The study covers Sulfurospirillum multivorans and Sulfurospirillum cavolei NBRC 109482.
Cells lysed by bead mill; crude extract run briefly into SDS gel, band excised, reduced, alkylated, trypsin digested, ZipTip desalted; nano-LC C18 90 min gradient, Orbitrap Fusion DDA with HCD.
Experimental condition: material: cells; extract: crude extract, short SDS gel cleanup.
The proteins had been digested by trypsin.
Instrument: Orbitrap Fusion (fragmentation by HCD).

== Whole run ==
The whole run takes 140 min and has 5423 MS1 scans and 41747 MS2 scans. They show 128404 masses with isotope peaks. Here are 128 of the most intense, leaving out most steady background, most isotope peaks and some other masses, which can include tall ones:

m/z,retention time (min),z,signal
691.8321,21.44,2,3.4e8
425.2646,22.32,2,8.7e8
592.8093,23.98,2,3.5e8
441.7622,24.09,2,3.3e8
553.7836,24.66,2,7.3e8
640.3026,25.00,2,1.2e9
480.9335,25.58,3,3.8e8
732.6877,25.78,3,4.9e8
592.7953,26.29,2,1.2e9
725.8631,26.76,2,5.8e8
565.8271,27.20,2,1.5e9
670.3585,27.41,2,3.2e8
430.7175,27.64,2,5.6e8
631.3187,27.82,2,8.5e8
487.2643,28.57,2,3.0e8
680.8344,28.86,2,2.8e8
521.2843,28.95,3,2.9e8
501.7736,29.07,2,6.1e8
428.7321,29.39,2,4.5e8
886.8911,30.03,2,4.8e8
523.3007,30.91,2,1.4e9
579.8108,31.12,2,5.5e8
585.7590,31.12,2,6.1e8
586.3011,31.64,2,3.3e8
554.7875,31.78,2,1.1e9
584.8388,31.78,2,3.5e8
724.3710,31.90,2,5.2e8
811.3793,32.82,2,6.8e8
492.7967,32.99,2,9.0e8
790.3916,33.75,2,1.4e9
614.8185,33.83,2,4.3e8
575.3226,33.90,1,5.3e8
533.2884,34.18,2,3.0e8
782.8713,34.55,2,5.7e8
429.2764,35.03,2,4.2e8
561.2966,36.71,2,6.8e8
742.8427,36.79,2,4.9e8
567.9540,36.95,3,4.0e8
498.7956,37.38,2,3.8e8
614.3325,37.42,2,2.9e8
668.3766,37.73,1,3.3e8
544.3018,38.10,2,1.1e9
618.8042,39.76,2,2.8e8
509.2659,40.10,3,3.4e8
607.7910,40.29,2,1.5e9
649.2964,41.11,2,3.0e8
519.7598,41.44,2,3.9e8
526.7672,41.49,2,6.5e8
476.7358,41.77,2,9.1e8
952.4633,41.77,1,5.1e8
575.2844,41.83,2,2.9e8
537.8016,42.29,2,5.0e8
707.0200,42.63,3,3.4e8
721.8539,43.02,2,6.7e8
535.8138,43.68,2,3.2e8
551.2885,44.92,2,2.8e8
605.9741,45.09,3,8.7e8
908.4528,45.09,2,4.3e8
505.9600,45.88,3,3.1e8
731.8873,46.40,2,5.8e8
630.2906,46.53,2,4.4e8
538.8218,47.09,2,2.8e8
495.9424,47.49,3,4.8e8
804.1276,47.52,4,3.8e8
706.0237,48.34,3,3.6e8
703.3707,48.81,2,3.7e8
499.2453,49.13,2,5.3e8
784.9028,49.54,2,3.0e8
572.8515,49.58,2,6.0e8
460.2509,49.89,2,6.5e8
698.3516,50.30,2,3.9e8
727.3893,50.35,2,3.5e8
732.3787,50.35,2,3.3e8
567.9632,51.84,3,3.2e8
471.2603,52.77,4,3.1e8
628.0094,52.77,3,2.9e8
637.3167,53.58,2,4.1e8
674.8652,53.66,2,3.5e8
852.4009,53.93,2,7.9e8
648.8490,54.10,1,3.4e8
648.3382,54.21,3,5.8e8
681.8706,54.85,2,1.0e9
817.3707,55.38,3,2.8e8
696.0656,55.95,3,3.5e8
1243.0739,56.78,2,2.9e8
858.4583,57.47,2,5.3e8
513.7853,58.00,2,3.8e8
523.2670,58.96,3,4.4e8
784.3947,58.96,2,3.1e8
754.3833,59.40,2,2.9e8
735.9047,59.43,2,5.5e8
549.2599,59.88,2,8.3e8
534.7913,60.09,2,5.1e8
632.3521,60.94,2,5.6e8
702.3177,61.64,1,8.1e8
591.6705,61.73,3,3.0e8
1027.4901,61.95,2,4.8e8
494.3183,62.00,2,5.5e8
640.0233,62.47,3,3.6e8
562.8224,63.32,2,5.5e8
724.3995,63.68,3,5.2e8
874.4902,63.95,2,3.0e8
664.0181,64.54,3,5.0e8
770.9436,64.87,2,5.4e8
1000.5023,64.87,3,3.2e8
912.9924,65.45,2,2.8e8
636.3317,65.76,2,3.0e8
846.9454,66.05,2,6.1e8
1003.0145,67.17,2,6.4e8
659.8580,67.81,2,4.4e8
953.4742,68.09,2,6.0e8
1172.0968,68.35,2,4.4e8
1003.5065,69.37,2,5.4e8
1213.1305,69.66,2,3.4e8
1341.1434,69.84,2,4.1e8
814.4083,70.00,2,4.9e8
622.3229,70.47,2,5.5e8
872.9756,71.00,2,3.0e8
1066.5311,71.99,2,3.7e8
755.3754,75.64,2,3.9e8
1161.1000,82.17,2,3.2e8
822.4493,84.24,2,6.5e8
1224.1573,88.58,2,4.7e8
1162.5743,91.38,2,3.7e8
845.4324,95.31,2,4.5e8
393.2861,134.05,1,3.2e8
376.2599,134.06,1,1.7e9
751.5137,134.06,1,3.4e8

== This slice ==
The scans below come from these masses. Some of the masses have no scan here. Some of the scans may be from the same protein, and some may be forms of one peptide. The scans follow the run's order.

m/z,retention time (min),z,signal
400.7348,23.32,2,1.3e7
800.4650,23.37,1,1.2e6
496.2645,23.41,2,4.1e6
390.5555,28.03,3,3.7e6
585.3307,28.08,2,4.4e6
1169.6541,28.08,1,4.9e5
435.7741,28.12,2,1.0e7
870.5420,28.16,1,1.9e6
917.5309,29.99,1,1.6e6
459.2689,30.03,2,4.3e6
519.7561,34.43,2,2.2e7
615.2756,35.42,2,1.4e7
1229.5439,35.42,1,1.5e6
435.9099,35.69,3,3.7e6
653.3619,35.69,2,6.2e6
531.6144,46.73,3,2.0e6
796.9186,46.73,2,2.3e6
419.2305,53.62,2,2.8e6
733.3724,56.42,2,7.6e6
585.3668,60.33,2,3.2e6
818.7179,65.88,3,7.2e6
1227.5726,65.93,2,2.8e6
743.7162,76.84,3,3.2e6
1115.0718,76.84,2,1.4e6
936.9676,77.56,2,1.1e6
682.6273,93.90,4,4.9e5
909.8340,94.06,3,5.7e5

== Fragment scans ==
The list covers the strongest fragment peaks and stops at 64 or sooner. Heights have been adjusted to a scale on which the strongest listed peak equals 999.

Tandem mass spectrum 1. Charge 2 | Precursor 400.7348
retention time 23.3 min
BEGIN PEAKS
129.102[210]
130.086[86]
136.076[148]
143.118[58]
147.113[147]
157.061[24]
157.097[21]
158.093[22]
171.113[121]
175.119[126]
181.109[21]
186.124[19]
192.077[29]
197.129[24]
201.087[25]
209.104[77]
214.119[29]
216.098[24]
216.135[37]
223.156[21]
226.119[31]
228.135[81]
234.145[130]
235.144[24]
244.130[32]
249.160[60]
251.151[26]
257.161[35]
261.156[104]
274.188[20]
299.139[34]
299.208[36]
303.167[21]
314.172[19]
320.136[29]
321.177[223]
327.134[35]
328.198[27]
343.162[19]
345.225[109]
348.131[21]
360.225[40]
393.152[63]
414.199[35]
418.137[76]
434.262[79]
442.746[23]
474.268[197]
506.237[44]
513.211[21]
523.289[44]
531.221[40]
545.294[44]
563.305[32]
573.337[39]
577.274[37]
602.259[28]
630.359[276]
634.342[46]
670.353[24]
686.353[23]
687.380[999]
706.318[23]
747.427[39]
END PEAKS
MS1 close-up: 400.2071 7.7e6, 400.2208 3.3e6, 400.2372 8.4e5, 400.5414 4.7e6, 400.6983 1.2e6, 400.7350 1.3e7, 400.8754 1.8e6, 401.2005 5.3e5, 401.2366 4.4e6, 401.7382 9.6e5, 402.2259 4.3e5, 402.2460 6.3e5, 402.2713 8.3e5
ID: IGGVEAVR
Confidence: very high, 99%
Peak assignments: 129.102 [GV-CO internal] | 143.118 [a2] | 157.097 [GV internal] | 158.093 [y1-NH3] | 171.113 [b2] | 175.119 [y1] | 201.087 [EA internal] | 214.119 [GGV internal] | 228.135 [b3] | 257.161 [y2-NH3] | 274.188 [y2] | 328.198 [y3-NH3] | 343.162 [GGVE internal] | 345.225 [y3] | 474.268 [y4] | 573.337 [y5] | 630.359 [y6] | 670.353 [y7-NH3] | 687.380 [y7]

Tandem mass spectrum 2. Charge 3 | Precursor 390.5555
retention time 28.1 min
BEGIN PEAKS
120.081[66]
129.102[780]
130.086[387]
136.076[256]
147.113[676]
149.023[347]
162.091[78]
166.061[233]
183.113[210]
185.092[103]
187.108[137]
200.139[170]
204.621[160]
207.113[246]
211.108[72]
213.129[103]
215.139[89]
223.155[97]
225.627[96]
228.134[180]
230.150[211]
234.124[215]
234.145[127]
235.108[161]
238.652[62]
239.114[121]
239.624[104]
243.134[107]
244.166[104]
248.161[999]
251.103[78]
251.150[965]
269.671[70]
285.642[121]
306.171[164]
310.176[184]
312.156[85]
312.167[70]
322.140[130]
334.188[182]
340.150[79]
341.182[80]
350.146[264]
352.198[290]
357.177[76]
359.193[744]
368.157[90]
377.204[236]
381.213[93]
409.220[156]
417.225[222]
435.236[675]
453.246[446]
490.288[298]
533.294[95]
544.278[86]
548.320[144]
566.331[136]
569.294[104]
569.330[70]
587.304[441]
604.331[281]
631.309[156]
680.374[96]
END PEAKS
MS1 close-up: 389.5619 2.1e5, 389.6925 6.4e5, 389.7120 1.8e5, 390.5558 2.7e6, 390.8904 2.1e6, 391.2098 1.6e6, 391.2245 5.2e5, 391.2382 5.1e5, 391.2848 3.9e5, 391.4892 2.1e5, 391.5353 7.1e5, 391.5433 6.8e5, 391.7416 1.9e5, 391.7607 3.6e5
ID: IHTTLNLETK
Confidence: very high, 99%
Peak assignments: 129.102 [y1-H2O] | 130.086 [y1-NH3] | 147.113 [y1] | 200.139 [LN-CO internal] | 215.139 [TL internal] | 223.155 [a2] | 228.134 [LN internal] | 230.150 [y2-H2O] | 239.114 [HT internal] | 243.134 [LE internal] | 248.161 [y2] | 251.150 [b2] | 334.188 [b3-H2O] | 352.198 [b3] | 357.177 [NLE internal] | 359.193 [y3-H2O] | 377.204 [y3] | 435.236 [b4-H2O] | 453.246 [b4] | 490.288 [y4] | 548.320 [b5-H2O] | 566.331 [b5] | 587.304 [y5-NH3] | 604.331 [y5] | 680.374 [b6]

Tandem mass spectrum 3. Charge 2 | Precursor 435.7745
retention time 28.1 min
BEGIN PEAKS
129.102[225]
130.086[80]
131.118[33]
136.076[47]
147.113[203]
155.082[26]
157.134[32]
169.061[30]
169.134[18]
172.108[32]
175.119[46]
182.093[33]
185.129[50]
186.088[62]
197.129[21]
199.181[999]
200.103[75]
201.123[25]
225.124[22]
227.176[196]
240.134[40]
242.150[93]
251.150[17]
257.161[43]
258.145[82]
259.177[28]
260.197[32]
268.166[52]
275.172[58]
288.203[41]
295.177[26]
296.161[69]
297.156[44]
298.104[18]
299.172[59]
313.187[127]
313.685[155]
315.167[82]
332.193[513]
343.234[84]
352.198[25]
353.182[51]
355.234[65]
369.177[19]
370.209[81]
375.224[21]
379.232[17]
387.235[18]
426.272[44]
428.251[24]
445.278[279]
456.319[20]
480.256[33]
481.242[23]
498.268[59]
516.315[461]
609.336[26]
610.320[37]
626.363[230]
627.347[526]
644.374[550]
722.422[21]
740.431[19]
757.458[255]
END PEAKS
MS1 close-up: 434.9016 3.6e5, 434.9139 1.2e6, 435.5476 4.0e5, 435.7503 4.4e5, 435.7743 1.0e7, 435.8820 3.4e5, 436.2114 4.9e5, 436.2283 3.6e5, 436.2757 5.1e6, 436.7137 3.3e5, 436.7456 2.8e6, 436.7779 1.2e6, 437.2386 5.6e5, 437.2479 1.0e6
ID: LLQAIGQK
Confidence: very high, 99%
Peak assignments: 129.102 [y1-H2O] | 130.086 [y1-NH3] | 147.113 [y1] | 157.134 [AI-CO internal] | 172.108 [QA-CO internal] | 185.129 [AI internal] | 186.088 [GQ internal] | 199.181 [a2] | 200.103 [QA internal] | 227.176 [b2] | 242.150 [LQ internal] | 257.161 [y2-H2O] | 258.145 [y2-NH3] | 275.172 [y2] | 299.172 [IGQ internal] | 313.187 [LQA internal] | 315.167 [y3-NH3] | 332.193 [y3] | 355.234 [b3] | 370.209 [QAIG internal] | 379.232 [y7 2+] | 426.272 [b4] | 428.251 [y4-NH3] | 445.278 [y4] | 516.315 [y5] | 627.347 [y6-NH3] | 644.374 [y6] | 740.431 [y7-NH3] | 757.458 [y7]

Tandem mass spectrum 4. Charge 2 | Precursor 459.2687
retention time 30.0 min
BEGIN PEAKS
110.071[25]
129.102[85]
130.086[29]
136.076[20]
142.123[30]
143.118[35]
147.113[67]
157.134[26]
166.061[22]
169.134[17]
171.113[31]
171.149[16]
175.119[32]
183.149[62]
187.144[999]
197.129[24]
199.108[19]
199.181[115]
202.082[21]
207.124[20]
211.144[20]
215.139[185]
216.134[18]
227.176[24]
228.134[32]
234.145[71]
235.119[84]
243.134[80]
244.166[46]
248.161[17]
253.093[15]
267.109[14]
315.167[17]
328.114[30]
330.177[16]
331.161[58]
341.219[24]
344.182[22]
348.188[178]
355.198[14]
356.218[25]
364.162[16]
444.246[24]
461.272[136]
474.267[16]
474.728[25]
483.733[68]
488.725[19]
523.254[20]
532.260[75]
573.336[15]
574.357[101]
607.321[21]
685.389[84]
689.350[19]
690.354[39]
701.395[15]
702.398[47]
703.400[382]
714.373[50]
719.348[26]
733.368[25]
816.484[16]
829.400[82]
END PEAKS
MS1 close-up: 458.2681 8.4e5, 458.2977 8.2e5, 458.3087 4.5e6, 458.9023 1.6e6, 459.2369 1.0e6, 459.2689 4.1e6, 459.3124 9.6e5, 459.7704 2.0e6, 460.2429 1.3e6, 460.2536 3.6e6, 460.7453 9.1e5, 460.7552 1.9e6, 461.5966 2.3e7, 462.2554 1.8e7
ID: TIEIINSK
Confidence: very high, 99%
Peak assignments: 129.102 [y1-H2O] | 130.086 [y1-NH3] | 147.113 [y1] | 187.144 [a2] | 197.129 [b2-H2O] | 199.181 [II-CO internal] | 202.082 [NS internal] | 215.139 [b2] | 216.134 [y2-H2O] | 227.176 [II internal] | 228.134 [IN internal] | 234.145 [y2] | 243.134 [IE internal] | 315.167 [INS internal] | 330.177 [y3-H2O] | 331.161 [y3-NH3] | 341.219 [IIN internal] | 344.182 [b3] | 348.188 [y3] | 356.218 [IEI internal] | 444.246 [y4-NH3] | 461.272 [y4] | 574.357 [y5] | 685.389 [y6-H2O] | 703.400 [y6] | 816.484 [y7]

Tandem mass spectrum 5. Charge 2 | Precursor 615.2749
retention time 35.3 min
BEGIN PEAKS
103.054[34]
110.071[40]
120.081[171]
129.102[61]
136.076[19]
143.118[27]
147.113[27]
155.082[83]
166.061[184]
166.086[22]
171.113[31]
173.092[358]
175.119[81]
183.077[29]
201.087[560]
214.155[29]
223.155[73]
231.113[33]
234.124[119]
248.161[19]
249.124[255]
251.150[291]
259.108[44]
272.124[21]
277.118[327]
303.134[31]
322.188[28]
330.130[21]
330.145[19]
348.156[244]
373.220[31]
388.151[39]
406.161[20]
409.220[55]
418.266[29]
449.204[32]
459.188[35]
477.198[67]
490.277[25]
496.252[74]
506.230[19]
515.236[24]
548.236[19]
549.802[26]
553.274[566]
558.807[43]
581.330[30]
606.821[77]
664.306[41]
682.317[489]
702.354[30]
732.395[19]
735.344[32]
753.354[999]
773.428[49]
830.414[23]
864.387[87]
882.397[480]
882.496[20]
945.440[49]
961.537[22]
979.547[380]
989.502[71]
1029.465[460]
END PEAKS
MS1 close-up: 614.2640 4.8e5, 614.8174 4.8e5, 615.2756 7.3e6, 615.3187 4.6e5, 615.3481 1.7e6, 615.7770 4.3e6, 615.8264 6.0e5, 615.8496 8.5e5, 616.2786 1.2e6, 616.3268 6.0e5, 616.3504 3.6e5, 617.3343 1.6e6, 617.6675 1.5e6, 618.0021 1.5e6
ID: AEFEAEGSSFR
Confidence: very high, 99%
Peak assignments: 120.081 [Imm-F] | 173.092 [a2] | 175.119 [y1] | 183.077 [b2-H2O] | 201.087 [b2] | 249.124 [EF-CO internal] | 259.108 [EF-H2O internal] | 277.118 [EF internal] | 322.188 [y2] | 330.130 [EAE internal] | 330.145 [b3-H2O] | 348.156 [b3] | 388.151 [EFE-H2O internal] | 406.161 [EFE internal] | 409.220 [y3] | 449.204 [a4] | 459.188 [b4-H2O] | 477.198 [b4] | 496.252 [y4] | 506.230 [y9-H2O 2+] | 515.236 [y9 2+] | 548.236 [b5] | 553.274 [y5] | 664.306 [y6-H2O] | 682.317 [y6] | 735.344 [y7-H2O] | 753.354 [y7] | 864.387 [y8-H2O] | 882.397 [y8] | 1029.465 [y9]
Apparently also in the isolation window: IHPTSIYGITK, charge 2, m/z 615.35; its peaks: 147.113 [y1] | 248.161 [y2] | 251.150 [b2] | 418.266 [y4] | 581.330 [y5] | 882.496 [y8] | 979.547 [y9]

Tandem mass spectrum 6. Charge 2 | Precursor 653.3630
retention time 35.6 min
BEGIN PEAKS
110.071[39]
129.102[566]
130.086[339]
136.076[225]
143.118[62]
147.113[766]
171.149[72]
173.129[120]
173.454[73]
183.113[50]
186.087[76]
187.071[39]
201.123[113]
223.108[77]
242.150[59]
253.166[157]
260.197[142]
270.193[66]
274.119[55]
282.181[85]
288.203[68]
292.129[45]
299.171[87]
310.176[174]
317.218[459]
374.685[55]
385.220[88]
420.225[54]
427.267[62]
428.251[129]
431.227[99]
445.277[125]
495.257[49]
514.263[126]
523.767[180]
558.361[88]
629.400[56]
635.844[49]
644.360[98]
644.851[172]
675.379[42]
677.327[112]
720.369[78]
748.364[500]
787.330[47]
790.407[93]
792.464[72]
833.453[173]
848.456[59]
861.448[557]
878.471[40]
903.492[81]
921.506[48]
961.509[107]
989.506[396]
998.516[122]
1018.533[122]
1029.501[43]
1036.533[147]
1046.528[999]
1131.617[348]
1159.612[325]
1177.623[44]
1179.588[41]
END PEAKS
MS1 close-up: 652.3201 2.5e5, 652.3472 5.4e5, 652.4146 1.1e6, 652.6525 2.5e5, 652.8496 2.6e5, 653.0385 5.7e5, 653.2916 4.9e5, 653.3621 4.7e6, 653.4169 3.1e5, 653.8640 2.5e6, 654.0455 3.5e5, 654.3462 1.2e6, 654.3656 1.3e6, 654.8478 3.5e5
ID: LRDEYALQGIK
Confidence: very high, 99%
Peak assignments: 129.102 [y1-H2O] | 130.086 [y1-NH3] | 136.076 [Imm-Y] | 147.113 [y1] | 186.087 [QG internal] | 242.150 [LQ internal] | 253.166 [b2-NH3] | 260.197 [y2] | 270.193 [b2] | 299.171 [LQG internal] | 317.218 [y3] | 374.685 [b6 2+] | 385.220 [b3] | 427.267 [y4-H2O] | 428.251 [y4-NH3] | 431.227 [b7 2+] | 445.277 [y4] | 495.257 [b8 2+] | 514.263 [b4] | 523.767 [b9 2+] | 558.361 [y5] | 629.400 [y6] | 644.360 [prec-H2O 2+] | 644.851 [prec-NH3 2+] | 677.327 [b5] | 720.369 [a6] | 748.364 [b6] | 792.464 [y7] | 833.453 [a7] | 861.448 [b7] | 903.492 [y8-H2O] | 921.506 [y8] | 961.509 [a8] | 989.506 [b8] | 1018.533 [a9] | 1029.501 [b9-NH3] | 1036.533 [y9] | 1046.528 [b9] | 1131.617 [a10] | 1159.612 [b10]

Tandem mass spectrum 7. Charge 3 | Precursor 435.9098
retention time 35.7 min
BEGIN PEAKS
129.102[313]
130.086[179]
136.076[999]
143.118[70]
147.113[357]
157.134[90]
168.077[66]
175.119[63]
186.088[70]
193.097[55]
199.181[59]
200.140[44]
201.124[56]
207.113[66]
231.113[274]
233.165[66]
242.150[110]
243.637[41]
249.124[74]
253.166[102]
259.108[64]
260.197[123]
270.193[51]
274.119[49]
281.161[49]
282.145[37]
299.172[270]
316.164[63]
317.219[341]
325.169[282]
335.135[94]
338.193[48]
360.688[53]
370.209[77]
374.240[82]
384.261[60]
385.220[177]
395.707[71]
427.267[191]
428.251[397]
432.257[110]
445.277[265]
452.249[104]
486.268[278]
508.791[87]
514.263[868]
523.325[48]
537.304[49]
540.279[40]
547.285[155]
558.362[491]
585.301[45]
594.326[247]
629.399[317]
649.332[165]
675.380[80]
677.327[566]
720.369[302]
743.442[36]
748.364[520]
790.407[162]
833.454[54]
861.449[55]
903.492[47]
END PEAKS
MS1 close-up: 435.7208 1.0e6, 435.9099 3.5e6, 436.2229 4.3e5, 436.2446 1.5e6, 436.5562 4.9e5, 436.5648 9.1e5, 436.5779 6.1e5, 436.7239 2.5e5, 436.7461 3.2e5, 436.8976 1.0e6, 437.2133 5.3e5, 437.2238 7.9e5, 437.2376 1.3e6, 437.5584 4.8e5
Same neutral mass as scan 6, in a different charge state and at about the same time. Shared peaks include scan 6's b6, b7, y1, y2, y3, y4, y5 and y6.
ID: LRDEYALQGIK
Confidence: very high, 99%
Peak assignments: 129.102 [y1-H2O] | 130.086 [y1-NH3] | 136.076 [Imm-Y] | 147.113 [y1] | 186.088 [QG internal] | 242.150 [LQ internal] | 249.124 [b4-NH3 2+] | 253.166 [b2-NH3] | 260.197 [y2] | 270.193 [b2] | 299.172 [LQG internal] | 317.219 [y3] | 370.209 [ALQG internal] | 385.220 [b3] | 427.267 [y4-H2O] | 428.251 [y4-NH3] | 445.277 [y4] | 452.249 [y8-H2O 2+] | 486.268 [a4] | 514.263 [b4] | 558.362 [y5] | 629.399 [y6] | 649.332 [a5] | 677.327 [b5] | 720.369 [a6] | 748.364 [b6] | 833.454 [a7] | 861.449 [b7] | 903.492 [y8-H2O]
Apparently also in the isolation window: GSFLIDKDGTVR, charge 3, m/z 436.57; its peaks: 175.119 [y1] | 432.257 [y4] | 547.285 [y5] | 675.380 [y6] | 790.407 [y7]

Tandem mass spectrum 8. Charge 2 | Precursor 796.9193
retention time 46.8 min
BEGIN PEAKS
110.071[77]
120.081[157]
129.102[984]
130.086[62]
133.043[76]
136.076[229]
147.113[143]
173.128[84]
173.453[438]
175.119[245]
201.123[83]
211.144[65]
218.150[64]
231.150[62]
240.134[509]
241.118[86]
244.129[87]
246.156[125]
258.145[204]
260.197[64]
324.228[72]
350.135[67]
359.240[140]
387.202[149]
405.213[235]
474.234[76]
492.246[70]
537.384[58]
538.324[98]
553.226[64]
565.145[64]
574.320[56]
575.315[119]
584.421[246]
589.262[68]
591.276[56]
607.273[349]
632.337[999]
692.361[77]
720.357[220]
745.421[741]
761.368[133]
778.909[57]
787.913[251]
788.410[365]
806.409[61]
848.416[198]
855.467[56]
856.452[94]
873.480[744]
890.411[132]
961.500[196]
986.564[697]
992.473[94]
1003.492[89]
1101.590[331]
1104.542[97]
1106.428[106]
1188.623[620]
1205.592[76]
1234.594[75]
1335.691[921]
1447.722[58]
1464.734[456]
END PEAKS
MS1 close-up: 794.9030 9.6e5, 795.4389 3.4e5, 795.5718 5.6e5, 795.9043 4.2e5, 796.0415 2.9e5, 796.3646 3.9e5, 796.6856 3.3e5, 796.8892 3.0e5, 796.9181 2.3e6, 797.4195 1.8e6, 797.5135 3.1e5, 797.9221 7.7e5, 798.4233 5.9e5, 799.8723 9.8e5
ID: KEFSDLQIGSEIAR
Confidence: very high, 99%
Peak assignments: 120.081 [Imm-F] | 175.119 [y1] | 240.134 [b2-H2O] | 241.118 [b2-NH3] | 246.156 [y2] | 258.145 [b2] | 350.135 [FSD internal] | 359.240 [y3] | 387.202 [b3-H2O] | 405.213 [b3] | 474.234 [b4-H2O] | 492.246 [b4] | 575.315 [y5] | 589.262 [b5-H2O] | 607.273 [b5] | 632.337 [y6] | 692.361 [a6] | 720.357 [b6] | 745.421 [y7] | 787.913 [prec-H2O 2+] | 788.410 [prec-NH3 2+] | 848.416 [b7] | 855.467 [y8-H2O] | 856.452 [y8-NH3] | 873.480 [y8] | 961.500 [b8] | 986.564 [y9] | 1101.590 [y10] | 1188.623 [y11] | 1234.594 [b11] | 1335.691 [y12] | 1464.734 [y13]

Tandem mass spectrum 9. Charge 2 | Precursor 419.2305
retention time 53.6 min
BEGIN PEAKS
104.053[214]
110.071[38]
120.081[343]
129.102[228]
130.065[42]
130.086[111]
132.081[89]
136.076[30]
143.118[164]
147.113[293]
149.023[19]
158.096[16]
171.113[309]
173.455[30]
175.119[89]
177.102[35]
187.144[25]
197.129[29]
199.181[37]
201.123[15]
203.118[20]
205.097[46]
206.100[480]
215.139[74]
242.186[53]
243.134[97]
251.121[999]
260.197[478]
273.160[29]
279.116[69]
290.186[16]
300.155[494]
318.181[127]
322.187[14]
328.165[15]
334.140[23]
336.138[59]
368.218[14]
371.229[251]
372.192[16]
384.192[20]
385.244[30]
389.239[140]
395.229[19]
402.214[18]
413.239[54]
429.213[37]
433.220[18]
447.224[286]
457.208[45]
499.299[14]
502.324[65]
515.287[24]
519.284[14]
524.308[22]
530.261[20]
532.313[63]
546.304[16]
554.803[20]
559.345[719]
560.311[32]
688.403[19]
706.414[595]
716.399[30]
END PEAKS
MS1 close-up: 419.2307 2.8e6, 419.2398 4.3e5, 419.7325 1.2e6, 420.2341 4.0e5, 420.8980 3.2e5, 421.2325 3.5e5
ID: MFGIEIK
Confidence: very high, 99%
Peak assignments: 104.053 [Imm-M] | 120.081 [Imm-F] | 129.102 [y1-H2O] | 130.086 [y1-NH3] | 143.118 [GI-CO internal] | 147.113 [y1] | 171.113 [GI internal] | 177.102 [FG-CO internal] | 205.097 [FG internal] | 215.139 [IE-CO internal] | 242.186 [y2-H2O] | 243.134 [IE internal] | 251.121 [a2] | 260.197 [y2] | 279.116 [b2] | 300.155 [GIE internal] | 318.181 [FGI internal] | 336.138 [b3] | 371.229 [y3-H2O] | 389.239 [y3] | 413.239 [GIEI internal] | 447.224 [FGIE internal] | 502.324 [y4] | 559.345 [y5] | 688.403 [y6-H2O] | 706.414 [y6]

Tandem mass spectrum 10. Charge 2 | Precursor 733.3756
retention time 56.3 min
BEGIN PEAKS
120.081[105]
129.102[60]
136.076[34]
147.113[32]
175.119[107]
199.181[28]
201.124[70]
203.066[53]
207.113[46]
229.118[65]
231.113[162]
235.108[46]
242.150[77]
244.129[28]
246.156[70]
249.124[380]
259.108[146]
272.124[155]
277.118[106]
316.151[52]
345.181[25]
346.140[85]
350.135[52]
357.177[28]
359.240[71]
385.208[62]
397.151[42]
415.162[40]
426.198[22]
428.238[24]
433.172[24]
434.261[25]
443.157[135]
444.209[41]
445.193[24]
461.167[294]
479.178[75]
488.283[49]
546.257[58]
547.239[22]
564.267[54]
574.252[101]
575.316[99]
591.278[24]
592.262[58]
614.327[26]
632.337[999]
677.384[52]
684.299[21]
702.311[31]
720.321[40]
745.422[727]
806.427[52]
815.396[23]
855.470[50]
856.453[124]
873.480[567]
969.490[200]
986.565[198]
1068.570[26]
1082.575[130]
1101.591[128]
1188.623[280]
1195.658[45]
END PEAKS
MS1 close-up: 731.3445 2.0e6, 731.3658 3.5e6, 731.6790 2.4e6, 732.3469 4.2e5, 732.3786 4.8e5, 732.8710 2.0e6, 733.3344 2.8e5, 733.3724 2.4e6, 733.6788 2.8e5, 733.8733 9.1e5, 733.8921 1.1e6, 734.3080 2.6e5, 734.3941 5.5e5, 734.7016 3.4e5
ID: EFSDLQIGSEIAR with an M+1 precursor
Confidence: very high, 99%
Peak assignments: 120.081 [Imm-F] | 175.119 [y1] | 201.124 [DL-CO internal] | 203.066 [SD internal] | 207.113 [FS-CO internal] | 229.118 [DL internal] | 235.108 [FS internal] | 242.150 [LQ internal] | 246.156 [y2] | 249.124 [a2] | 259.108 [b2-H2O] | 277.118 [b2] | 316.151 [SDL internal] | 346.140 [b3-H2O] | 350.135 [FSD internal] | 357.177 [DLQ internal] | 359.240 [y3] | 428.238 [y8-H2O 2+] | 444.209 [SDLQ internal] | 461.167 [b4-H2O] | 479.178 [b4] | 488.283 [y4] | 564.267 [a5] | 574.252 [b5-H2O] | 575.316 [y5] | 592.262 [b5] | 614.327 [y6-H2O] | 632.337 [y6] | 702.311 [b6-H2O] | 720.321 [b6] | 745.422 [y7] | 815.396 [b7-H2O] | 855.470 [y8-H2O] | 856.453 [y8-NH3] | 873.480 [y8] | 986.565 [y9] | 1101.591 [y10] | 1188.623 [y11]

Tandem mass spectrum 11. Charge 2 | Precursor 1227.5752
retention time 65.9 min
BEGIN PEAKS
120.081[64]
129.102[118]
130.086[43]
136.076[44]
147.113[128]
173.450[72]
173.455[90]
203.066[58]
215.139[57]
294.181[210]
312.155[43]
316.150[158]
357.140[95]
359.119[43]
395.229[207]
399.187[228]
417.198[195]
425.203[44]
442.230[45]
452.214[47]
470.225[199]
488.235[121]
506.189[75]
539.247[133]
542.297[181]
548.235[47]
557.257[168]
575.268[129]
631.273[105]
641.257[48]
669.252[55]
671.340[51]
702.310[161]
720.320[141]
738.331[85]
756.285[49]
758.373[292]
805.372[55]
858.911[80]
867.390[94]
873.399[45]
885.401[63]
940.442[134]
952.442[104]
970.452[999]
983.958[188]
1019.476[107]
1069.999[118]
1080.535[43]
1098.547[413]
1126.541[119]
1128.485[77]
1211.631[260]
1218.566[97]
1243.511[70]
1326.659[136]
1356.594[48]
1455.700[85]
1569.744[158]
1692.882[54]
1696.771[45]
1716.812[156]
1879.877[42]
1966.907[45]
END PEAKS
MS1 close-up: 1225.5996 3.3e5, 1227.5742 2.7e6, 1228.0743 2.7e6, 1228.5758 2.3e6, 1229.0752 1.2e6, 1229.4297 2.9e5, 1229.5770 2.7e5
ID: SDLTASYFNEDIKPDSEFTFK
Confidence: very high, 99%
Peak assignments: 120.081 [Imm-F] | 129.102 [y1-H2O] | 130.086 [y1-NH3] | 136.076 [Imm-Y] | 147.113 [y1] | 203.066 [b2] | 215.139 [LT internal] | 294.181 [y2] | 316.150 [b3] | 359.119 [NED internal] | 395.229 [y3] | 399.187 [b4-H2O] | 417.198 [b4] | 470.225 [b5-H2O] | 488.235 [b5] | 506.189 [FNED internal] | 542.297 [y4] | 557.257 [b6-H2O] | 575.268 [b6] | 671.340 [y5] | 720.320 [b7-H2O] | 738.331 [b7] | 758.373 [y6] | 858.911 [y14 2+] | 867.390 [b8-H2O] | 873.399 [y7] | 885.401 [b8] | 940.442 [y15 2+] | 952.442 [y8-H2O] | 970.452 [y8] | 983.958 [y16 2+] | 1019.476 [y17 2+] | 1069.999 [y18 2+] | 1080.535 [y9-H2O] | 1098.547 [y9] | 1126.541 [y19 2+] | 1128.485 [b10] | 1211.631 [y10] | 1218.566 [prec-H2O 2+] | 1243.511 [b11] | 1326.659 [y11] | 1356.594 [b12] | 1455.700 [y12] | 1569.744 [y13] | 1696.771 [b15] | 1716.812 [y14] | 1879.877 [y15] | 1966.907 [y16]

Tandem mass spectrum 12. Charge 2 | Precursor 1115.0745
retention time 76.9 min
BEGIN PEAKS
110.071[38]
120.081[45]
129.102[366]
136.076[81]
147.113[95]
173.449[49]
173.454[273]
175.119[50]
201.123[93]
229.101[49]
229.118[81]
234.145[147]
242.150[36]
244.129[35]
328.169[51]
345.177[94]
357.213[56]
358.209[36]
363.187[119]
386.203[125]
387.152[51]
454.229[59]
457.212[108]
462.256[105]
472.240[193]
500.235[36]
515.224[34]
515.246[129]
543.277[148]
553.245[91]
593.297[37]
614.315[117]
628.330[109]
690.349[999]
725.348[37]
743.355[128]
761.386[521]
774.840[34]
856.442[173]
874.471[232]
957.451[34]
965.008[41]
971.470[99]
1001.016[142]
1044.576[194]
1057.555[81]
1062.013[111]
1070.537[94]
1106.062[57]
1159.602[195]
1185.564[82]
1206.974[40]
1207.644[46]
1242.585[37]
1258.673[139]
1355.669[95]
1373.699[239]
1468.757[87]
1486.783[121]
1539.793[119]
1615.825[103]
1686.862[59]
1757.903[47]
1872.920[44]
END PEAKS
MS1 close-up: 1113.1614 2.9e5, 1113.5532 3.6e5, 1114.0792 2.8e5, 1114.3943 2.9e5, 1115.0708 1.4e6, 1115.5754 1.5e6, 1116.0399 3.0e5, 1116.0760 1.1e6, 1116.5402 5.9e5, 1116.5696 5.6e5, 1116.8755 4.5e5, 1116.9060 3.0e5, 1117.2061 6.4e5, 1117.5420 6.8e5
ID: DIKDAAEIDVDGIIAPMVESK
Confidence: very high, 99%
Peak assignments: 129.102 [y1-H2O] | 147.113 [y1] | 201.123 [a2] | 229.101 [PM internal] | 229.118 [b2] | 234.145 [y2] | 244.129 [KD internal] | 328.169 [PMV internal] | 345.177 [y3-H2O] | 357.213 [b3] | 363.187 [y3] | 386.203 [KDAA internal] | 387.152 [DAAE internal] | 454.229 [b4-H2O] | 457.212 [PMVE internal] | 462.256 [y4] | 472.240 [b4] | 543.277 [b5] | 593.297 [y5] | 614.315 [b6] | 690.349 [y6] | 725.348 [b7-H2O] | 743.355 [b7] | 761.386 [y7] | 856.442 [b8] | 874.471 [y8] | 971.470 [b9] | 1001.016 [y19 2+] | 1044.576 [y10] | 1057.555 [y20 2+] | 1070.537 [b10] | 1106.062 [prec-H2O 2+] | 1159.602 [y11] | 1185.564 [b11] | 1242.585 [b12] | 1258.673 [y12] | 1355.669 [b13] | 1373.699 [y13] | 1468.757 [b14] | 1486.783 [y14] | 1539.793 [b15] | 1615.825 [y15] | 1686.862 [y16] | 1757.903 [y17] | 1872.920 [y18]

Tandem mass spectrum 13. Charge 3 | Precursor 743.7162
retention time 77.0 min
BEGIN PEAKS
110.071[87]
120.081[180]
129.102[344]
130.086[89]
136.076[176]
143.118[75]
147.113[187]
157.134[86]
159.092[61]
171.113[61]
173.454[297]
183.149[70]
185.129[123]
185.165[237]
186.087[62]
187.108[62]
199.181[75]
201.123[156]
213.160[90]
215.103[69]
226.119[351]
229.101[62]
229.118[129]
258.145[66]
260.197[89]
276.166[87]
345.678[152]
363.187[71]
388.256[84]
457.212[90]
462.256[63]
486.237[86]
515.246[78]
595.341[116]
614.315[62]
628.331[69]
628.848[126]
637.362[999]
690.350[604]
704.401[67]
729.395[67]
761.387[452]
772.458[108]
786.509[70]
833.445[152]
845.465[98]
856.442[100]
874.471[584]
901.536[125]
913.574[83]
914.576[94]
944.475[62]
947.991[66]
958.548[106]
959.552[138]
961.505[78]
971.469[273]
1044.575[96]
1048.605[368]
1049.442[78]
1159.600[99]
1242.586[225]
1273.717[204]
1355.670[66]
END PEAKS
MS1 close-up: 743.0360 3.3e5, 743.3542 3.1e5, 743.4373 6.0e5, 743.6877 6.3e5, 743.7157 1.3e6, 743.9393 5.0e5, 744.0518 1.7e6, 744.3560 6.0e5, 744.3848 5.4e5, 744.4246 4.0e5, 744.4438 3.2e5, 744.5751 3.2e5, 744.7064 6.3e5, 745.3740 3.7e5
Same neutral mass as scan 12, in a different charge state and at about the same time. Recurring here: that scan's y1, y3, y4, y6, y7, y8, y10 and y11.
ID: DIKDAAEIDVDGIIAPMVESK
Confidence: very high, 98%
Peak assignments: 129.102 [y1-H2O] | 130.086 [y1-NH3] | 147.113 [y1] | 201.123 [a2] | 229.118 [b2] | 345.678 [y6 2+] | 363.187 [y3] | 457.212 [PMVE internal] | 462.256 [y4] | 486.237 [b9 2+] | 614.315 [b6] | 690.350 [y6] | 761.387 [y7] | 856.442 [b8] | 874.471 [y8] | 971.469 [b9] | 1044.575 [y10] | 1159.600 [y11] | 1242.586 [b12] | 1355.670 [b13]
Apparently also in the isolation window: ALVNHPNVLVGQAGILELLQK, charge 3, m/z 742.77; its peaks: 185.129 [b2] | 388.256 [y3] | 845.465 [b8] | 913.574 [y8] | 958.548 [b9]

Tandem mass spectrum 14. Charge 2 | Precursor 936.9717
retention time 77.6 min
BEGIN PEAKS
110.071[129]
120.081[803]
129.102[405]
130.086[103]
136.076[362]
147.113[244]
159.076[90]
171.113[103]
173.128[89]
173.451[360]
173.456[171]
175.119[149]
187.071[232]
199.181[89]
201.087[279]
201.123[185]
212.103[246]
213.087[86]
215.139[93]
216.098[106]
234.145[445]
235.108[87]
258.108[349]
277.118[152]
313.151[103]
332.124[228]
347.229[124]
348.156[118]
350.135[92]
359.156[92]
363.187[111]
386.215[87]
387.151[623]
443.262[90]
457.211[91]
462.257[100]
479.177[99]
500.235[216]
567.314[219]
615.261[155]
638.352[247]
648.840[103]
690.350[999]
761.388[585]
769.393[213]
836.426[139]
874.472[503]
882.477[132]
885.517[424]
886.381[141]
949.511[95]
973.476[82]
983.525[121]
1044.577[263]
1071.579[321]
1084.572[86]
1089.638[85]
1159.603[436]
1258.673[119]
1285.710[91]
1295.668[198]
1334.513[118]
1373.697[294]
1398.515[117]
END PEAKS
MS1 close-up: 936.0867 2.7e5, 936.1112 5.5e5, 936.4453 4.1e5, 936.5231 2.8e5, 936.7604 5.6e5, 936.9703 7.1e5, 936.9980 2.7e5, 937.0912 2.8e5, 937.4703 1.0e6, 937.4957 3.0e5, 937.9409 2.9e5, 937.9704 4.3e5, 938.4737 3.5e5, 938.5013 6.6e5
Compared with scan 13, this peptide measures about 356.20 Da lighter. Shared peaks include scan 13's y1, y3, y4, y6, y7, y8, y10 and y11. Shifted by that mass: that scan's b8 to 500.235 (b5 here), b9 to 615.261 (b6 here), b12 to 886.381 (b9 here).
ID: DAAEIDVDGIIAPMVESK
Confidence: very high, 99%
Peak assignments: 129.102 [y1-H2O] | 130.086 [y1-NH3] | 147.113 [y1] | 159.076 [a2] | 171.113 [GI internal] | 187.071 [b2] | 201.087 [AE internal] | 234.145 [y2] | 258.108 [b3] | 359.156 [a4] | 363.187 [y3] | 387.151 [b4] | 457.211 [PMVE internal] | 462.257 [y4] | 500.235 [b5] | 615.261 [b6] | 690.350 [y6] | 761.388 [y7] | 874.472 [y8] | 886.381 [b9] | 1044.577 [y10] | 1159.603 [y11] | 1258.673 [y12] | 1373.697 [y13]

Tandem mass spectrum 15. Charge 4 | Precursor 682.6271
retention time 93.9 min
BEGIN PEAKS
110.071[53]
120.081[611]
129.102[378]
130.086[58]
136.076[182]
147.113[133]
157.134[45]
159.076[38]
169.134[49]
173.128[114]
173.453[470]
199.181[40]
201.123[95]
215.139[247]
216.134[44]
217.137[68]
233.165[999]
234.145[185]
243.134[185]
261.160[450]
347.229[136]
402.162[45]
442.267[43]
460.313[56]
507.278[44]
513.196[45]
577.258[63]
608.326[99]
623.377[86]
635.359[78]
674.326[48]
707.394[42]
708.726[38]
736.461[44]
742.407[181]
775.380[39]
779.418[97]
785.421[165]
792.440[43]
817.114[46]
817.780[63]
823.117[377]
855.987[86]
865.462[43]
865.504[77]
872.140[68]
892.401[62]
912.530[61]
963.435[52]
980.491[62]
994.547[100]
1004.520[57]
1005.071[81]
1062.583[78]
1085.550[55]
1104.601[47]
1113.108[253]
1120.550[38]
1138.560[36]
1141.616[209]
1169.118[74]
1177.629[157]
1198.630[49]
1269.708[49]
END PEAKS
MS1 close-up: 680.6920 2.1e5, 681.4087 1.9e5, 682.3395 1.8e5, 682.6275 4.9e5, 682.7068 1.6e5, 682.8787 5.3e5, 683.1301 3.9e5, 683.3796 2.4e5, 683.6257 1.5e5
ID: IFLETDNAIKEALKFEELYILSK
Confidence: very high, 99%
Peak assignments: 120.081 [Imm-F] | 129.102 [y1-H2O] | 130.086 [y1-NH3] | 136.076 [Imm-Y] | 147.113 [y1] | 173.128 [LS-CO internal] | 201.123 [LS internal] | 215.139 [LE-CO internal] | 216.134 [y2-H2O] | 233.165 [a2] | 234.145 [y2] | 243.134 [LE internal] | 261.160 [b2] | 347.229 [y3] | 402.162 [TDNA internal] | 442.267 [AIKE internal] | 460.313 [y4] | 623.377 [y5] | 635.359 [y10 2+] | 708.726 [y18 3+] | 736.461 [y6] | 742.407 [y19 3+] | 785.421 [y20 3+] | 823.117 [y21 3+] | 855.987 [y14 2+] | 865.504 [y7] | 872.140 [y22 3+] | 912.530 [y15 2+] | 994.547 [y8] | 1005.071 [y17 2+] | 1062.583 [y18 2+] | 1104.601 [y19-NH3 2+] | 1113.108 [y19 2+] | 1141.616 [y9] | 1169.118 [y20-NH3 2+] | 1177.629 [y20 2+] | 1269.708 [y10]

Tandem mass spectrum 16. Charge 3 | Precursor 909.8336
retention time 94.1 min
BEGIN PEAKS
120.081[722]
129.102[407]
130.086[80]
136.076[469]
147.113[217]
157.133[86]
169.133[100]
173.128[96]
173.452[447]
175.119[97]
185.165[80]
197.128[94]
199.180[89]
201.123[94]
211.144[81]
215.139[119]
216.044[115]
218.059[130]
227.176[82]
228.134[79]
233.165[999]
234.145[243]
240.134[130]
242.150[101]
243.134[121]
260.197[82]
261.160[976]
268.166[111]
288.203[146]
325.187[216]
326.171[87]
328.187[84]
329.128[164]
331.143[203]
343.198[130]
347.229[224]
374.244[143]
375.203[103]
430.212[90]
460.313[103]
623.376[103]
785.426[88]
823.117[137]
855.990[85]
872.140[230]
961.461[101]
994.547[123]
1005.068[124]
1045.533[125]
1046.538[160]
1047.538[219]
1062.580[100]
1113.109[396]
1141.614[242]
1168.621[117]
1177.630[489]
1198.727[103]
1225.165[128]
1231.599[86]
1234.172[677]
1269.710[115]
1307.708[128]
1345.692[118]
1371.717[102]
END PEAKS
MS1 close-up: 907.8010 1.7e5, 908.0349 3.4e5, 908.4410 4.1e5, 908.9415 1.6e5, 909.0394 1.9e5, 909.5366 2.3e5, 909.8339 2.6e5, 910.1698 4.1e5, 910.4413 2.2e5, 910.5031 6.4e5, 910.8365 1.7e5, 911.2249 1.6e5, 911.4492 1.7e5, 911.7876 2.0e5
Same neutral mass as scan 15, at another charge and at about the same time. Recurring here: that scan's y10, y14 2+, y17 2+, y18 2+, y19 2+, y20 2+, y21 3+ and y22 3+.
ID: IFLETDNAIKEALKFEELYILSK
Confidence: very high, 99%
Peak assignments: 120.081 [Imm-F] | 129.102 [y1-H2O] | 130.086 [y1-NH3] | 136.076 [Imm-Y] | 147.113 [y1] | 173.128 [LS-CO internal] | 199.180 [IL-CO internal] | 201.123 [LS internal] | 215.139 [LE-CO internal] | 227.176 [IL internal] | 233.165 [a2] | 234.145 [y2] | 243.134 [LE internal] | 261.160 [b2] | 347.229 [y3] | 374.244 [b3] | 460.313 [y4] | 623.376 [y5] | 785.426 [b14-NH3 2+] | 823.117 [y21 3+] | 855.990 [y14 2+] | 872.140 [y22 3+] | 994.547 [y8] | 1005.068 [y17 2+] | 1062.580 [y18 2+] | 1113.109 [y19 2+] | 1141.614 [y9] | 1168.621 [y20-H2O 2+] | 1177.630 [y20 2+] | 1225.165 [y21-H2O 2+] | 1234.172 [y21 2+] | 1269.710 [y10] | 1307.708 [y22 2+] | 1345.692 [b12]

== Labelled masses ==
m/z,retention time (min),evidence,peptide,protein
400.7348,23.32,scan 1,IGGVEAVR,HpcH_HpaI superfamily domain-containing protein (A0AA86AQH0)
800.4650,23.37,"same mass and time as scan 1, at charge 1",IGGVEAVR,HpcH_HpaI superfamily domain-containing protein (A0AA86AQH0)
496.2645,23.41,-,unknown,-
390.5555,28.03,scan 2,IHTTLNLETK,HpcH_HpaI superfamily domain-containing protein (A0AA86AQH0)
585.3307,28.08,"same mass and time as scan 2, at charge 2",IHTTLNLETK,HpcH_HpaI superfamily domain-containing protein (A0AA86AQH0)
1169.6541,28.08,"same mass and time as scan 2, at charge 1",IHTTLNLETK,HpcH_HpaI superfamily domain-containing protein (A0AA86AQH0)
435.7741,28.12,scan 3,LLQAIGQK,HpcH_HpaI superfamily domain-containing protein (A0AA86AQH0)
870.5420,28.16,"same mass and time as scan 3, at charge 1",LLQAIGQK,HpcH_HpaI superfamily domain-containing protein (A0AA86AQH0)
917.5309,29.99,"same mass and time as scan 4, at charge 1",TIEIINSK,HpcH_HpaI superfamily domain-containing protein (A0AA86AQH0)
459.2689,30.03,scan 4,TIEIINSK,HpcH_HpaI superfamily domain-containing protein (A0AA86AQH0)
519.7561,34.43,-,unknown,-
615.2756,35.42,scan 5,AEFEAEGSSFR,HpcH_HpaI superfamily domain-containing protein (A0AA86AQH0)
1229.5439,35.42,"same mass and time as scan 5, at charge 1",AEFEAEGSSFR,HpcH_HpaI superfamily domain-containing protein (A0AA86AQH0)
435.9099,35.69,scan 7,LRDEYALQGIK,HpcH_HpaI superfamily domain-containing protein (A0AA86AQH0)
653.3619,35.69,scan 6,LRDEYALQGIK,HpcH_HpaI superfamily domain-containing protein (A0AA86AQH0)
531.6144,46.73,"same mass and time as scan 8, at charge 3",KEFSDLQIGSEIAR,HpcH_HpaI superfamily domain-containing protein (A0AA86AQH0)
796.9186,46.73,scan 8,KEFSDLQIGSEIAR,HpcH_HpaI superfamily domain-containing protein (A0AA86AQH0)
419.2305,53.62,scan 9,MFGIEIK,HpcH_HpaI superfamily domain-containing protein (A0AA86AQH0)
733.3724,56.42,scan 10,EFSDLQIGSEIAR with an M+1 precursor,HpcH_HpaI superfamily domain-containing protein (A0AA86AQH0)
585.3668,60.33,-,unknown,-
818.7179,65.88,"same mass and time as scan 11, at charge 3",SDLTASYFNEDIKPDSEFTFK,HpcH_HpaI superfamily domain-containing protein (A0AA86AQH0)
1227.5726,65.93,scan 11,SDLTASYFNEDIKPDSEFTFK,HpcH_HpaI superfamily domain-containing protein (A0AA86AQH0)
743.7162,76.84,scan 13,DIKDAAEIDVDGIIAPMVESK,HpcH_HpaI superfamily domain-containing protein (A0AA86AQH0)
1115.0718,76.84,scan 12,DIKDAAEIDVDGIIAPMVESK,HpcH_HpaI superfamily domain-containing protein (A0AA86AQH0)
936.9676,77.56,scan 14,DAAEIDVDGIIAPMVESK,HpcH_HpaI superfamily domain-containing protein (A0AA86AQH0)
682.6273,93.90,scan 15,IFLETDNAIKEALKFEELYILSK,HpcH_HpaI superfamily domain-containing protein (A0AA86AQH0)
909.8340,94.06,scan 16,IFLETDNAIKEALKFEELYILSK,HpcH_HpaI superfamily domain-containing protein (A0AA86AQH0)

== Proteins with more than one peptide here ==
- Scans 1, 2, 3, 4, 5, 6, 7, 8, 9, 10, 11, 12, 13, 14, 15 and 16: 13 peptides of HpcH_HpaI superfamily domain-containing protein (SMUL_2556, A0AA86AQH0). These scans cover residues 1-7, 15-36, 56-84, 103-112, 137-165, 183-190 and 212-248 of its 256 residues.